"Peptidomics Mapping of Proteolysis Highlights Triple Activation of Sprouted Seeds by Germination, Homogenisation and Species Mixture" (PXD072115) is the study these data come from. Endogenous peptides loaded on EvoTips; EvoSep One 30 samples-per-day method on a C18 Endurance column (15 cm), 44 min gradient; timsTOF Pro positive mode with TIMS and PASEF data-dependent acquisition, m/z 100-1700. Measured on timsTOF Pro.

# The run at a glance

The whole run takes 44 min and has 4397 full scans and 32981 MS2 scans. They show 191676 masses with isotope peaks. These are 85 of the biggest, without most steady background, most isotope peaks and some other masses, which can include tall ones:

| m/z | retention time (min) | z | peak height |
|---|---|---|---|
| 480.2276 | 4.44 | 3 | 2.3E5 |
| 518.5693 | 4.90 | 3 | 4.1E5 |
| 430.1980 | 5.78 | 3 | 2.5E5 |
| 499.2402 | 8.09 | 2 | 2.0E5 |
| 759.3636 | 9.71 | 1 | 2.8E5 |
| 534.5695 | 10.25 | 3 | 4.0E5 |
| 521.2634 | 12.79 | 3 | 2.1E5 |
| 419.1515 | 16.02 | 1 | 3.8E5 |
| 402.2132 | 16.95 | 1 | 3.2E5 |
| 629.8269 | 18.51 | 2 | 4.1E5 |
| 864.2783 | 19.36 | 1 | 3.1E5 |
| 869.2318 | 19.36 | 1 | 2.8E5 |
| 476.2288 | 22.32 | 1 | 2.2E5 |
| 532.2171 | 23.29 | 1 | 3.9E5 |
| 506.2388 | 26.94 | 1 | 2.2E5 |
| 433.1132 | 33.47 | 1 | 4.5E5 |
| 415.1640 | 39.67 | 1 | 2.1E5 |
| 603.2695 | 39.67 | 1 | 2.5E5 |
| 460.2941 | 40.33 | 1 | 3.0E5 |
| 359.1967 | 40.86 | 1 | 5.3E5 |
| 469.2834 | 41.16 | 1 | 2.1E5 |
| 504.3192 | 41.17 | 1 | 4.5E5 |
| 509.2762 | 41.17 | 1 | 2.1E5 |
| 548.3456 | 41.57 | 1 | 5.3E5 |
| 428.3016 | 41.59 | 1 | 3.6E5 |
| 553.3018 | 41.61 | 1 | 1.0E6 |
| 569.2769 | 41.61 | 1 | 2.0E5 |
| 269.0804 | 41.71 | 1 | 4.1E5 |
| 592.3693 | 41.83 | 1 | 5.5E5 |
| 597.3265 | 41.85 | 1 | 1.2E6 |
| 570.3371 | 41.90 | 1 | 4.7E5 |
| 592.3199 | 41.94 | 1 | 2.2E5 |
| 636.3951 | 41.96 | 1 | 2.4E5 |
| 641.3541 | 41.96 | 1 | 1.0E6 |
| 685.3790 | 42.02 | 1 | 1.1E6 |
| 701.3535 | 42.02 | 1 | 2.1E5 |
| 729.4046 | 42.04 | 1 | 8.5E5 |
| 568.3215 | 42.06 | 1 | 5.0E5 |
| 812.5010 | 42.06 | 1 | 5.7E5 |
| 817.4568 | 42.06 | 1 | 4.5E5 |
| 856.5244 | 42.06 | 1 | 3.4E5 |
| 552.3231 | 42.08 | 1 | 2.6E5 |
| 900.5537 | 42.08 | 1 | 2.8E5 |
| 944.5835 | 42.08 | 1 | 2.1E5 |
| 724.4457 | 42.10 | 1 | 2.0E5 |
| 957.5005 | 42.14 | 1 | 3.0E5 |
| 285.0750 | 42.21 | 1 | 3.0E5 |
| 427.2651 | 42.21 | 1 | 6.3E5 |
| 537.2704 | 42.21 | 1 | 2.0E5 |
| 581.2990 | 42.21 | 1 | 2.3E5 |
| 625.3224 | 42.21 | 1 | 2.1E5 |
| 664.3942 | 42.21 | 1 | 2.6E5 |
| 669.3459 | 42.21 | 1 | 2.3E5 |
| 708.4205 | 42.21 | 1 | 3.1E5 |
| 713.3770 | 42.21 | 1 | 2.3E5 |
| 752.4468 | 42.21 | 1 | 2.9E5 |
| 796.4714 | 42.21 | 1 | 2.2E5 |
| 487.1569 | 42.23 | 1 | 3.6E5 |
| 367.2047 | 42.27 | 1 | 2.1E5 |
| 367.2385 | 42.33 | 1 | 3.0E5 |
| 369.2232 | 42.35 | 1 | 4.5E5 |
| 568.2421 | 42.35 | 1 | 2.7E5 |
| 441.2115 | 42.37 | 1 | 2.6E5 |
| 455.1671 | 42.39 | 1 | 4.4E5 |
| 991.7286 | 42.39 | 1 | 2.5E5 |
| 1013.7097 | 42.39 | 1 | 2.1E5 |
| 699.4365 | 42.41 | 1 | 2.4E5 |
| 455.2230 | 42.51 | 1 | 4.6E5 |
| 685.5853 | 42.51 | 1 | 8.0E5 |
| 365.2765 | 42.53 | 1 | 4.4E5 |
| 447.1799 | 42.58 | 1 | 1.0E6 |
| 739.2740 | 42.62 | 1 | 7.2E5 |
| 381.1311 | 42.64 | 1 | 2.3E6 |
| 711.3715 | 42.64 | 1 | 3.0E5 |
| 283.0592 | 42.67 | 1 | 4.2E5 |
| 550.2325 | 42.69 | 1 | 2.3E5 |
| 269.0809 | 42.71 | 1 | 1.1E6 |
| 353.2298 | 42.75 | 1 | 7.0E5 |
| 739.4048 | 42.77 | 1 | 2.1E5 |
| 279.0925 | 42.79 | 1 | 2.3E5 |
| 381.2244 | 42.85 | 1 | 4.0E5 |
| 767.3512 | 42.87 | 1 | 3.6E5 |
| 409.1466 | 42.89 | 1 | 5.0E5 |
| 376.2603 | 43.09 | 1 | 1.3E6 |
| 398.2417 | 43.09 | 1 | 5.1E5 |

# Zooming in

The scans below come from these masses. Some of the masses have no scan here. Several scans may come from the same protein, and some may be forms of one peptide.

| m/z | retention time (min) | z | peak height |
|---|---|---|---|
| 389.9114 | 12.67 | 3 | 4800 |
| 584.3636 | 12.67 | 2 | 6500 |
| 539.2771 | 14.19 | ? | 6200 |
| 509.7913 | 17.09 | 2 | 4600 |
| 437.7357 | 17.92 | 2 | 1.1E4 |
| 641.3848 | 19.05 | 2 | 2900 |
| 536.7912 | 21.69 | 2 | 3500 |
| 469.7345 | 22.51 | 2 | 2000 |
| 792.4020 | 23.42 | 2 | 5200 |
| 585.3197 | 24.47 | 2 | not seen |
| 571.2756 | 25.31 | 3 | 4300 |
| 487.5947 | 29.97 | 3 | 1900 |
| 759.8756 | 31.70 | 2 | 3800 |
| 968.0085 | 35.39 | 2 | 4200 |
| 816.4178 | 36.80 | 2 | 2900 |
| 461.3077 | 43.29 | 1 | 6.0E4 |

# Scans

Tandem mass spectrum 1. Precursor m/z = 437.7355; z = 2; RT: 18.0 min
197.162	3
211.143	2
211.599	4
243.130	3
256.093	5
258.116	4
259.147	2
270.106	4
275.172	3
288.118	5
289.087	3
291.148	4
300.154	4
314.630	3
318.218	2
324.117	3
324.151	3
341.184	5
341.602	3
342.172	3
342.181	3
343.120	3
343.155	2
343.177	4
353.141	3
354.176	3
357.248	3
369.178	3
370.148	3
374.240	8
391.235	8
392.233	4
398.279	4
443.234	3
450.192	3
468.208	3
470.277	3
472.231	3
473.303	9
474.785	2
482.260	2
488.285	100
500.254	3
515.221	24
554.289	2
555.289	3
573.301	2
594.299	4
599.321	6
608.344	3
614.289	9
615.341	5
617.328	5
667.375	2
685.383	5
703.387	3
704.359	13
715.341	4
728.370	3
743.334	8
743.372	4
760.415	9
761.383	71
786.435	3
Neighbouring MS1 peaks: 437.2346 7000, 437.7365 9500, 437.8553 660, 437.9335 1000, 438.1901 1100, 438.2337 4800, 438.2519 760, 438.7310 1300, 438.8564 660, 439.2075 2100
Suggested sequence: IGSEPPFK (99%)
Source protein: Elongation factor 1-gamma (LOC101496237, A0A1S2X984)
Ion assignments:
391.235,y3
488.285,y4
617.328,y5
704.359,y6
761.383,y7
728.370,b7
470.277,y4-H2O
599.321,y5-H2O
743.372,y7-H2O
369.178,b4-H2O
342.181,int PPF

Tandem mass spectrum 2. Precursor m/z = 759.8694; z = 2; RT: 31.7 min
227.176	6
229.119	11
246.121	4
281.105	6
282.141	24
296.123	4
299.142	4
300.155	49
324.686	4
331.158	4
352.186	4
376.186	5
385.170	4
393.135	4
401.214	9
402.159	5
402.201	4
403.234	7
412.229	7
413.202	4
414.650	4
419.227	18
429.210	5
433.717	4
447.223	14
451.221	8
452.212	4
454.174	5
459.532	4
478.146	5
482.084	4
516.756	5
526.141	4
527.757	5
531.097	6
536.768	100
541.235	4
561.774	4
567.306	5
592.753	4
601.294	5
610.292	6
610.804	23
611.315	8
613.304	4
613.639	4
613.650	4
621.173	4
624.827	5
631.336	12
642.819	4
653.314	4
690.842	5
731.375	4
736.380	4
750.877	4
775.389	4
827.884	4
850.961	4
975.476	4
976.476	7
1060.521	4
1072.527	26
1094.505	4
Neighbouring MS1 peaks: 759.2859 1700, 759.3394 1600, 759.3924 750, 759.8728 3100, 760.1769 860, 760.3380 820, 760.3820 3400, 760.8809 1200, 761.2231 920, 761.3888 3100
Suggested sequence: EVAFPGSAEEVDRL (90%)
Source protein: Vicilin-like (LOC101515515, A0A1S2XQR4)
Ion assignments:
403.234,y3
631.336,y5
975.476,y9
1072.527,y10
536.768,y10++
610.292,y11++
229.119,b2
300.155,b3
447.223,b4
601.294,b6
451.221,y8-NH3++
527.757,y10-H2O++
282.141,b3-H2O
429.210,b4-H2O
419.227,a4
750.877,parent-H2O++

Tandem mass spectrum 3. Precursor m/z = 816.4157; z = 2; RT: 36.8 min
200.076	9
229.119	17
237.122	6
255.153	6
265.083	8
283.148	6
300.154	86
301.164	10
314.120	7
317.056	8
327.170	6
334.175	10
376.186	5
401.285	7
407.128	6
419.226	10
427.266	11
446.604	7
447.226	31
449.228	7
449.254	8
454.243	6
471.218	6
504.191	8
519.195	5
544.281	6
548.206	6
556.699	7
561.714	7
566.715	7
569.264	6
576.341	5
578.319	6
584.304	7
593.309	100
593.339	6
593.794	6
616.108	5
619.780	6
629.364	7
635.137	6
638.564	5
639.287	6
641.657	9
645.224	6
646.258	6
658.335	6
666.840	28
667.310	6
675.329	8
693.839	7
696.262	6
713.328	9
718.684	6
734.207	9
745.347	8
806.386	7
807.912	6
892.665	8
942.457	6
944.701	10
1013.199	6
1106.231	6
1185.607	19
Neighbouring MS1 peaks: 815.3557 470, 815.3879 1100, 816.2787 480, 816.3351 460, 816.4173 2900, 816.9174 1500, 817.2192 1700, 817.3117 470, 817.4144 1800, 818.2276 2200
Compared with scan 2, the neutral mass is about 113.09 Da heavier. The peaks in common include that scan's b2, b3 and b4. Shifted by that mass, divided by the ion's charge: scan 2's y10 to 1185.607 (y11 here), y10++ to 593.309 (y11++ here), y11++ to 666.840 (y12++ here).
Suggested sequence: EVAFPGSAEEVDRLL (90%)
Source protein: Vicilin-like (LOC101515515, A0A1S2XQR4)
Ion assignments:
401.285,y3
1185.607,y11
593.309,y11++
666.840,y12++
229.119,b2
300.154,b3
447.226,b4
544.281,b5
584.304,y11-H2O++
658.335,y12-NH3++
693.839,y13-NH3++
419.226,a4
807.912,parent-NH3++

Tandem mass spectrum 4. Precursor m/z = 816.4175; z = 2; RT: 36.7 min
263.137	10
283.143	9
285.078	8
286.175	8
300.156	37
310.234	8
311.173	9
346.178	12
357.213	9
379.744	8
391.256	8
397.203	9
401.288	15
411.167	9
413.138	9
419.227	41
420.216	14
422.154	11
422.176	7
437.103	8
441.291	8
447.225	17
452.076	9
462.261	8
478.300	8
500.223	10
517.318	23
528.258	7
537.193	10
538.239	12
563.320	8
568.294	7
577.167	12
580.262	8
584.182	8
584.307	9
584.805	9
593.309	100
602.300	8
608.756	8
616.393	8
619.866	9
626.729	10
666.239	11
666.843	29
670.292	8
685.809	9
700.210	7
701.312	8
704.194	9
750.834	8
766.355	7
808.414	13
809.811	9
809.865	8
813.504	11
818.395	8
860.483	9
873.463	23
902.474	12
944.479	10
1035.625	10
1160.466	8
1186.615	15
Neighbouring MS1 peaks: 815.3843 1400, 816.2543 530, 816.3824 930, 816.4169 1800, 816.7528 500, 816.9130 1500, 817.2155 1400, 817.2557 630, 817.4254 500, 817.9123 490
The same precursor as scan 3 and at about the same time. The peaks in common include that scan's b3, b4, y3, y11++ and y12++.
Suggested sequence: EVAFPGSAEEVDRLL (80%); or anything else (20%)
Source protein: Vicilin-like (LOC101515515, A0A1S2XQR4), if the peptide is right
Ion assignments:
401.288,y3
873.463,y7
593.309,y11++
666.843,y12++
300.156,b3
447.225,b4
584.307,y11-H2O++
685.809,b13-NH3++
419.227,a4
584.805,y11-H2O++ isotope

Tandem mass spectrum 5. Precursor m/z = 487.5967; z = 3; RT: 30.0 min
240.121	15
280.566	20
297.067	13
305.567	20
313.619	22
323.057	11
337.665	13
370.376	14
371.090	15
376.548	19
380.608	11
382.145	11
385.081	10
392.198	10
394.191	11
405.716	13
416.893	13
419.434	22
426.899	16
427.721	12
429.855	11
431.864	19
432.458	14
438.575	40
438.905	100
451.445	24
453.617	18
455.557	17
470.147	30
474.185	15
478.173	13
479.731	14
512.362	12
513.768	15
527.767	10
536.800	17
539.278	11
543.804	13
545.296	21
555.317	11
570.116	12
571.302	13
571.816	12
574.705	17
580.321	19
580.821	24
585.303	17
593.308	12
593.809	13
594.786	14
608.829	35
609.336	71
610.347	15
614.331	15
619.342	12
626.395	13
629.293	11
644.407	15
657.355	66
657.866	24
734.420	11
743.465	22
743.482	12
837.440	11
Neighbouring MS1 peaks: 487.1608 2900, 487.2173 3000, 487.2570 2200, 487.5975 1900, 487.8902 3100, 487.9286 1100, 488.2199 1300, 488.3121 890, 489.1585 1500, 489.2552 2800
Suggested sequence: FPGSAEEVDRLLK (99%)
Source protein: Vicilin-like (LOC101515515, A0A1S2XQR4)
Ion assignments:
644.407,y5
743.482,y6
536.800,y9++
580.321,y10++
608.829,y11++
657.355,y12++
438.575,y12+++
512.362,y4-NH3
626.395,y5-H2O
580.821,y10++ isotope

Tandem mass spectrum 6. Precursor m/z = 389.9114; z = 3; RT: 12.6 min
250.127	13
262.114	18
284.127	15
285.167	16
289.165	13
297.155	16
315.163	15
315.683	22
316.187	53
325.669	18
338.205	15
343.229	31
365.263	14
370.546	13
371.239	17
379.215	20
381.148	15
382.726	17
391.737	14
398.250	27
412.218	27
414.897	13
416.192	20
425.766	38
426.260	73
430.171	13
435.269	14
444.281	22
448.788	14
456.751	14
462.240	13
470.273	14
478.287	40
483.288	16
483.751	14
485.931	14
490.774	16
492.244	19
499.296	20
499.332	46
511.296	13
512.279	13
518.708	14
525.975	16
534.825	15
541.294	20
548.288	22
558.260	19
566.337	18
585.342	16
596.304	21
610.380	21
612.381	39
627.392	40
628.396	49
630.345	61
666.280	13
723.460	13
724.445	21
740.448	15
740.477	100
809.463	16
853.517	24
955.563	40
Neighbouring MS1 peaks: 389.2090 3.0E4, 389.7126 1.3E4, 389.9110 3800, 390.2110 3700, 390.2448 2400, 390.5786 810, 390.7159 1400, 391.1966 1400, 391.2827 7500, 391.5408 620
Suggested sequence: VISQIQRPVK (99%)
Source protein: Vicilin-like (LOC101515515, A0A1S2XQR4)
Ion assignments:
343.229,y3
499.332,y4
627.392,y5
740.477,y6
955.563,y8
478.287,y8++
534.825,y9++
723.460,y6-NH3
426.260,y7-NH3++
398.250,int IQR

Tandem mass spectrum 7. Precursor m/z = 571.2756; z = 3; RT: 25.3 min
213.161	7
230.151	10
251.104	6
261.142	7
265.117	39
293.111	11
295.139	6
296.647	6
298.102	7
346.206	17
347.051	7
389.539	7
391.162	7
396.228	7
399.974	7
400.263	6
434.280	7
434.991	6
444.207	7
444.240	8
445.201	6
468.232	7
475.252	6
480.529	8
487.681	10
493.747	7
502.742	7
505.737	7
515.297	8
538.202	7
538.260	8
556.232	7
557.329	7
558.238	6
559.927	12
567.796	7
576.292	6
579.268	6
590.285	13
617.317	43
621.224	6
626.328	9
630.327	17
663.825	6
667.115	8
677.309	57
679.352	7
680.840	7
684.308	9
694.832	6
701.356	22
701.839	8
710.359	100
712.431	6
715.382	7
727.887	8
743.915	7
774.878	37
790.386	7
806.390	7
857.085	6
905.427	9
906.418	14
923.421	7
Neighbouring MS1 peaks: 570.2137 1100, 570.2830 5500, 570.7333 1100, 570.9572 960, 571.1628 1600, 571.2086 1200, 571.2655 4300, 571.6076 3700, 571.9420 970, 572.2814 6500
Suggested sequence: YEWTKVDISDEAQK (99%)
Source protein: Elongation factor 1-gamma (LOC101496237, A0A1S2X984)
Ion assignments:
346.206,y3
475.252,y4
590.285,y5
677.309,y6
790.386,y7
905.427,y8
502.742,y9++
617.317,y11++
710.359,y12++
774.878,y13++
293.111,b2
444.207,y8-H2O++
493.747,y9-H2O++
701.356,y12-H2O++
701.839,y12-NH3++
265.117,a2
230.151,int TK
515.297,int WTKV

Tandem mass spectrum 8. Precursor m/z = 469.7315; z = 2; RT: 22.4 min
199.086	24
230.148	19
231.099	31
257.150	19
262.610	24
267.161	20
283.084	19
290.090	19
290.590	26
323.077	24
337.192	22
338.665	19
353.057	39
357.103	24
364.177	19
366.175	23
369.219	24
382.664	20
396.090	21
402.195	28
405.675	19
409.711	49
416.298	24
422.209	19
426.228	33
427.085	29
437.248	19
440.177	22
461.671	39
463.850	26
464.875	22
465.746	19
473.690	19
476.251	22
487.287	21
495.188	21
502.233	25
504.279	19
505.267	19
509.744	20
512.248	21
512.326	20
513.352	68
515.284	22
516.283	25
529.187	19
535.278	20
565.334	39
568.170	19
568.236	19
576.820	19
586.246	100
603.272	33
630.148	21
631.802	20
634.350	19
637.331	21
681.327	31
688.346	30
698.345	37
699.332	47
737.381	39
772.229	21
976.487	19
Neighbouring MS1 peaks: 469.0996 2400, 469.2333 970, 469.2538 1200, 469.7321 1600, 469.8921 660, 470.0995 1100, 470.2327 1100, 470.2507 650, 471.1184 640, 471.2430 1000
Suggested sequence: SNGDKTLFG (98%)
Source protein: Elongation factor 1-gamma (LOC101496237, A0A1S2X984)
Ion assignments:
565.334,y5
737.381,y7
502.233,b5
603.272,b6
357.103,b4-NH3
586.246,b6-NH3
698.345,b7-H2O
699.332,b7-NH3
402.195,int GDKT

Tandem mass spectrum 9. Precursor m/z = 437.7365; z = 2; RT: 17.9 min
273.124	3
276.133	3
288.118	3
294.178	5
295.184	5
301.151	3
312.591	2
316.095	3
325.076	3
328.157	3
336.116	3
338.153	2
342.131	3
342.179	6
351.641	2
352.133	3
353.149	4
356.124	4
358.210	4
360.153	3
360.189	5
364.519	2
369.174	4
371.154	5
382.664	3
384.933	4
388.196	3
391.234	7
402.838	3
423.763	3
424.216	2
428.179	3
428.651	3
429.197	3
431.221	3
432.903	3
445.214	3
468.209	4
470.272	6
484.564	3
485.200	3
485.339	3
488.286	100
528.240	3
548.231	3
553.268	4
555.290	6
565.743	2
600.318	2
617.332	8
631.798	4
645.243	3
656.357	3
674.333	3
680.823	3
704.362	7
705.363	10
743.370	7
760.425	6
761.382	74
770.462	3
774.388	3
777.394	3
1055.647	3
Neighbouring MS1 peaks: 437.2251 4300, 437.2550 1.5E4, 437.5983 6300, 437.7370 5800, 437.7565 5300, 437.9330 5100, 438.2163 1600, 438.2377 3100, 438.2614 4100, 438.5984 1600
Same precursor as scan 1 and at about the same time. Shared peaks include scan 1's y3, y4, y5, y6 and y7.
Suggested sequence: IGSEPPFK (99%)
Source protein: Elongation factor 1-gamma (LOC101496237, A0A1S2X984)
Ion assignments:
294.178,y2
391.234,y3
488.286,y4
617.332,y5
704.362,y6
761.382,y7
470.272,y4-H2O
743.370,y7-H2O
369.174,b4-H2O
342.179,int PPF
371.154,int GSEP

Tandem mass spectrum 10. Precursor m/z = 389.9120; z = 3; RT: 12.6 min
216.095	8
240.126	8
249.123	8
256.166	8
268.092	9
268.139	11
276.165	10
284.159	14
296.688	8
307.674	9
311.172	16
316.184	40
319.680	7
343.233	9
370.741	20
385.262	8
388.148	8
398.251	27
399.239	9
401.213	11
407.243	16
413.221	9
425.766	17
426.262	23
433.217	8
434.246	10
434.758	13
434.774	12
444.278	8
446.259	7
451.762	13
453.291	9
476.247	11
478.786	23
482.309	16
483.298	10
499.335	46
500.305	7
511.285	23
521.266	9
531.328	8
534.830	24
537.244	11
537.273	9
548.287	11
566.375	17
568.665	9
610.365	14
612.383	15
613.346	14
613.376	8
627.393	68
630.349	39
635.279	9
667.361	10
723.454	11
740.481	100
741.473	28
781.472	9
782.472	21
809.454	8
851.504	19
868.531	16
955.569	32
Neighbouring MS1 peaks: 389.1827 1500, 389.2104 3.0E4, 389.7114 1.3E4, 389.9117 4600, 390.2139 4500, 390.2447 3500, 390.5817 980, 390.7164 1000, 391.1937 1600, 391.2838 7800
The same precursor as scan 6 and at about the same time. The peaks in common include that scan's y3, y4, y5, y6, y8 and y9++.
Suggested sequence: VISQIQRPVK (99%)
Source protein: Vicilin-like (LOC101515515, A0A1S2XQR4)
Ion assignments:
343.233,y3
499.335,y4
627.393,y5
740.481,y6
370.741,y6++
868.531,y7
434.774,y7++
955.569,y8
534.830,y9++
482.309,y4-NH3
610.365,y5-NH3
723.454,y6-NH3
851.504,y7-NH3
426.262,y7-NH3++
398.251,int IQR

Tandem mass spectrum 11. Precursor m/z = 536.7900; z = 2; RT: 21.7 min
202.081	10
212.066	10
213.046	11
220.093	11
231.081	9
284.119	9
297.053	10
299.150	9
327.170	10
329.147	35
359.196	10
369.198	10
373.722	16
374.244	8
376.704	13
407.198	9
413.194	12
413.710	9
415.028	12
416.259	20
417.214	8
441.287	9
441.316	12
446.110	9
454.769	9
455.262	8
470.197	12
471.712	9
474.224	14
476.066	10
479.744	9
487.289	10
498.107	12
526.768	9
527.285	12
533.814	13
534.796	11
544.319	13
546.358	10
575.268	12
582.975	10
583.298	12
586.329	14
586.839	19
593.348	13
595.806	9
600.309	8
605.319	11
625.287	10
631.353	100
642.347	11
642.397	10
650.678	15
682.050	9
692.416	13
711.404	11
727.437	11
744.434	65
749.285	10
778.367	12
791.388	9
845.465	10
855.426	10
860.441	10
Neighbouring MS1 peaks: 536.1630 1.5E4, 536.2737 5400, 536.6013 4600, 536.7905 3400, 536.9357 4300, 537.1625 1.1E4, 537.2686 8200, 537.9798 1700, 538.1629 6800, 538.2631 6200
Suggested sequence: DNVISQIQR (99%)
Source protein: Vicilin-like (LOC101515515, A0A1S2XQR4)
Ion assignments:
416.259,y3
544.319,y4
631.353,y5
744.434,y6
329.147,b3
527.285,y4-NH3
212.066,b2-H2O
202.081,a2

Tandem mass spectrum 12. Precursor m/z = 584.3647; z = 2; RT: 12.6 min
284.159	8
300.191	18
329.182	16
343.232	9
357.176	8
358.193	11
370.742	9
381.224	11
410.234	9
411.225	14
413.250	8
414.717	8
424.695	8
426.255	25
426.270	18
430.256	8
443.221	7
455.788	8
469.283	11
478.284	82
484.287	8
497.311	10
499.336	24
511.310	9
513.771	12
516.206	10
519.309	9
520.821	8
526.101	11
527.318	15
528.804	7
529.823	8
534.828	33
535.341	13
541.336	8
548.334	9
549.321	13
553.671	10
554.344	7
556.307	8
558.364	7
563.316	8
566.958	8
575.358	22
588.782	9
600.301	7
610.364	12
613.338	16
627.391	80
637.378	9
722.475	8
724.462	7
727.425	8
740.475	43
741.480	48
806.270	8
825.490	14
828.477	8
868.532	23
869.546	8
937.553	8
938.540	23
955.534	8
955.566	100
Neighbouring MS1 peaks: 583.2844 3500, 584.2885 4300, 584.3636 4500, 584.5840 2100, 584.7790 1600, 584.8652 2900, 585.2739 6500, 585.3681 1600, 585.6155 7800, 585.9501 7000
Same neutral mass as scan 10, in a different charge state and at about the same time. Shared peaks include scan 10's y3, y4, y5, y6, y6++, y7, y8 and y9++.
Suggested sequence: VISQIQRPVK (99%)
Source protein: Vicilin-like (LOC101515515, A0A1S2XQR4)
Ion assignments:
343.232,y3
499.336,y4
627.391,y5
740.475,y6
370.742,y6++
868.532,y7
955.566,y8
478.284,y8++
534.828,y9++
300.191,b3
541.336,b5
825.490,b7
413.250,b7++
511.310,b9++
610.364,y5-NH3
426.255,y7-NH3++
937.553,y8-H2O
938.540,y8-NH3
469.283,y8-H2O++
410.234,b4-H2O
411.225,b4-NH3
575.358,parent-H2O++
329.182,int ISQ

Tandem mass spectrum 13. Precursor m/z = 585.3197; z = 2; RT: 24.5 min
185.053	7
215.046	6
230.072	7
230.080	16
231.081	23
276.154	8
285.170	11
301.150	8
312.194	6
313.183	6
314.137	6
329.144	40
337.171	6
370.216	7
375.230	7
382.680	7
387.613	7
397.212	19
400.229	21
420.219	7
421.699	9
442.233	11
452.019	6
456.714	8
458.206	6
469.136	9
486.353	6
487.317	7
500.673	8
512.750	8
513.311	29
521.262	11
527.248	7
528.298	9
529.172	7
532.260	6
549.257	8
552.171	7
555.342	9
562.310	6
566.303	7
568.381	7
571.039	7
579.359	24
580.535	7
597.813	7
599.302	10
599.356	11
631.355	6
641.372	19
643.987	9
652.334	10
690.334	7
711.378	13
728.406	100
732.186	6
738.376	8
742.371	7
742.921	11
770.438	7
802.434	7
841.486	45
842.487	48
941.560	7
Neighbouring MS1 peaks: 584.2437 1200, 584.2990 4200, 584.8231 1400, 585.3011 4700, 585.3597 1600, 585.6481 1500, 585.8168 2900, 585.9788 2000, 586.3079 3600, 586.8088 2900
Relative to scan 11, this peptide measures about 97.06 Da heavier. Recurring here: scan 11's b3. Shifted by that mass: that scan's y3 to 513.311 (y4 here), y4 to 641.372 (y5 here), y5 to 728.406 (y6 here), y6 to 841.486 (y7 here).
Suggested sequence: DNVISQIQRP (99%)
Source protein: Vicilin-like (LOC101515515, A0A1S2XQR4)
Ion assignments:
400.229,y3
513.311,y4
641.372,y5
728.406,y6
841.486,y7
230.080,b2
329.144,b3
442.233,b4
711.378,y6-NH3
301.150,a3
842.487,y7 isotope

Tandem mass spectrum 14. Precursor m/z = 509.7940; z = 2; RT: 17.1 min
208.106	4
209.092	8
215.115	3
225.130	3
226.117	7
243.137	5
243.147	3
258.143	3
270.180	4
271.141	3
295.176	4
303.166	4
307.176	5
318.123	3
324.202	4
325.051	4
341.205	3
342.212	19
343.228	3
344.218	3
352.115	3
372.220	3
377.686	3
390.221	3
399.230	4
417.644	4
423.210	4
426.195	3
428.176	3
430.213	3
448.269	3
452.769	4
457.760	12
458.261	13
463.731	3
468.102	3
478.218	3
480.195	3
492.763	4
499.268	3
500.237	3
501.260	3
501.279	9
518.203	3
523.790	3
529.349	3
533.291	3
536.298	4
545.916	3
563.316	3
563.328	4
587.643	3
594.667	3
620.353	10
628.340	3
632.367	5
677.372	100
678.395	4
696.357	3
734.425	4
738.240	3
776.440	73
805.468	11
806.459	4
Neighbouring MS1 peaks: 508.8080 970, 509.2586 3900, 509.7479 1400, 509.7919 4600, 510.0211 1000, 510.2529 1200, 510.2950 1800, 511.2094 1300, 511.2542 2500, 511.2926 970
Suggested sequence: NKVGGFLQR (99%)
Source protein: Elongation factor 1-gamma (LOC101496237, A0A1S2X984)
Ion assignments:
563.328,y4
620.353,y5
677.372,y6
776.440,y7
452.769,y8++
243.147,b2
342.212,b3
399.230,b4
225.130,b2-H2O
226.117,b2-NH3
324.202,b3-H2O
501.279,parent-NH3++

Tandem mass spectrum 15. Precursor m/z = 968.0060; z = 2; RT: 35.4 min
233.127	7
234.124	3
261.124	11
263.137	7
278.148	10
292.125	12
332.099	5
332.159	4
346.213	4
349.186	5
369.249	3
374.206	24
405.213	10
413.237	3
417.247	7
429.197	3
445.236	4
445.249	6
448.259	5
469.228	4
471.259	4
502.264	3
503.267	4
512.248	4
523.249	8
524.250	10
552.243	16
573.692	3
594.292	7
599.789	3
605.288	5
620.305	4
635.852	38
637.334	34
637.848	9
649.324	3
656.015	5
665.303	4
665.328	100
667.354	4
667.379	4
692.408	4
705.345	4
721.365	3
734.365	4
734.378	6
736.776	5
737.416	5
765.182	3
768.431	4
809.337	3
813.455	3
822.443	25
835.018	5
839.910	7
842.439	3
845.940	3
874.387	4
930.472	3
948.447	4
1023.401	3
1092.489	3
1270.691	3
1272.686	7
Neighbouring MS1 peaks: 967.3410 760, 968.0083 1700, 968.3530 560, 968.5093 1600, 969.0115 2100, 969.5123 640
Suggested sequence: unknown

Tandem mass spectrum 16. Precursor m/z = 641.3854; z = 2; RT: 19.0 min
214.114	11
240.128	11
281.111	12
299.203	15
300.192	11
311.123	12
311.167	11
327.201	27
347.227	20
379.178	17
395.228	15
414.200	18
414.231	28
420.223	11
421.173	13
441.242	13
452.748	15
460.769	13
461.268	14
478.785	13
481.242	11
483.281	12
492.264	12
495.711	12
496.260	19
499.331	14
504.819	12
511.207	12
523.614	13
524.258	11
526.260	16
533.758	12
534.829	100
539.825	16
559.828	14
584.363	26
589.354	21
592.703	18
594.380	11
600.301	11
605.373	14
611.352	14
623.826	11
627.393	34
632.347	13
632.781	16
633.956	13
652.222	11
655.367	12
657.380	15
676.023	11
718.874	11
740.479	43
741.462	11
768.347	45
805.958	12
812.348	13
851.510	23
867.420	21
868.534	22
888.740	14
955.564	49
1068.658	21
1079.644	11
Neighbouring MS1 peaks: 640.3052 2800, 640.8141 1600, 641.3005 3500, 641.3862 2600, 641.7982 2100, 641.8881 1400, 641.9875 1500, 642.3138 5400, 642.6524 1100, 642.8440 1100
Relative to scan 12, the neutral mass is about 114.04 Da heavier. Shared peaks include that scan's y4, y5, y6, y7, y8 and y9++. Shifted by that mass: scan 12's b3 to 414.231 (b4 here).
Suggested sequence: NVISQIQRPVK (99%)
Source protein: Vicilin-like (LOC101515515, A0A1S2XQR4)
Ion assignments:
499.331,y4
627.393,y5
740.479,y6
868.534,y7
955.564,y8
1068.658,y9
534.829,y9++
584.363,y10++
327.201,b3
414.231,b4
851.510,y7-NH3
461.268,b8-H2O++
299.203,a3
300.192,int VIS

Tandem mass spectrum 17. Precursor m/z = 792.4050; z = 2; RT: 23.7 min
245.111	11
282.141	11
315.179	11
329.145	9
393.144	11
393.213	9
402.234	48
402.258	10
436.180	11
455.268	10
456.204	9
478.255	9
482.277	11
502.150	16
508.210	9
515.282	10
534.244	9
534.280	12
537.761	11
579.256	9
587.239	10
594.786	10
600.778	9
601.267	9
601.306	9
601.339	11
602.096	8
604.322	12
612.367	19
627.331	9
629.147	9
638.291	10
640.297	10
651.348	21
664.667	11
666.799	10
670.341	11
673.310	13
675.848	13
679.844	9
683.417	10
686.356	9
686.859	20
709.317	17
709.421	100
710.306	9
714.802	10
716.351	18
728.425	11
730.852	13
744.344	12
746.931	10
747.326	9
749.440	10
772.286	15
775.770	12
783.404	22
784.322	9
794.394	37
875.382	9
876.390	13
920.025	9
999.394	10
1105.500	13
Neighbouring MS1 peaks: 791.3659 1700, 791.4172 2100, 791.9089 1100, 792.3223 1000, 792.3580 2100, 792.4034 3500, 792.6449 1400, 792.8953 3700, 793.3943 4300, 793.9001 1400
Suggested sequence: QVTQTDAMPPLPSAK (70%); or anything else (30%)
Source protein: Elongation factor 1-gamma (LOC101496237, A0A1S2X984), if the peptide is right
Ion assignments:
402.234,y4
612.367,y6
709.421,y7
673.310,b6
744.344,b7
875.382,b8
670.341,y13-NH3++
716.351,a7
783.404,parent-H2O++

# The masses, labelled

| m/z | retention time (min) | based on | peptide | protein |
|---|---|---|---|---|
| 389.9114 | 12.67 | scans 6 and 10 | VISQIQRPVK | Vicilin-like (A0A1S2XQR4) |
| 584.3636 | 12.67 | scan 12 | VISQIQRPVK | Vicilin-like (A0A1S2XQR4) |
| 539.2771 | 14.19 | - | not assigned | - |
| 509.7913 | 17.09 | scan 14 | NKVGGFLQR | Elongation factor 1-gamma (A0A1S2X984) |
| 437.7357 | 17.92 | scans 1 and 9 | IGSEPPFK | Elongation factor 1-gamma (A0A1S2X984) |
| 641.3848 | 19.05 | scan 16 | NVISQIQRPVK | Vicilin-like (A0A1S2XQR4) |
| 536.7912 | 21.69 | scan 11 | DNVISQIQR | Vicilin-like (A0A1S2XQR4) |
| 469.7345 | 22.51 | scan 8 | SNGDKTLFG | Elongation factor 1-gamma (A0A1S2X984) |
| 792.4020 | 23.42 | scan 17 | QVTQTDAMPPLPSAK (uncertain) | Elongation factor 1-gamma (A0A1S2X984), if the peptide is right |
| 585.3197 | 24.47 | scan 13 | DNVISQIQRP | Vicilin-like (A0A1S2XQR4) |
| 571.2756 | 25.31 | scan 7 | YEWTKVDISDEAQK | Elongation factor 1-gamma (A0A1S2X984) |
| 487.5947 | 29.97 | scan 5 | FPGSAEEVDRLLK | Vicilin-like (A0A1S2XQR4) |
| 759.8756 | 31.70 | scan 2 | EVAFPGSAEEVDRL | Vicilin-like (A0A1S2XQR4) |
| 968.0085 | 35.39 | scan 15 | not assigned | - |
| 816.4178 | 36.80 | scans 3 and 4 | EVAFPGSAEEVDRLL | Vicilin-like (A0A1S2XQR4) |
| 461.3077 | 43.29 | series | probably an ethoxylated polymer, in a series 44.026 Da apart in neutral mass | - |

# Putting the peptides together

- Scans 1, 7, 8, 9 and 14: 4 peptides of Elongation factor 1-gamma (LOC101496237, A0A1S2X984). These scans cover residues 77-85, 326-334, 349-356 and 382-395 of its 420 residues. Scan 17 may belong here too.
- Scans 2, 3, 5, 6, 10, 11, 12, 13 and 16: 7 peptides of Vicilin-like (LOC101515515, A0A1S2XQR4). These scans cover residues 395-422 of its 455 residues. Scan 4 may belong here too.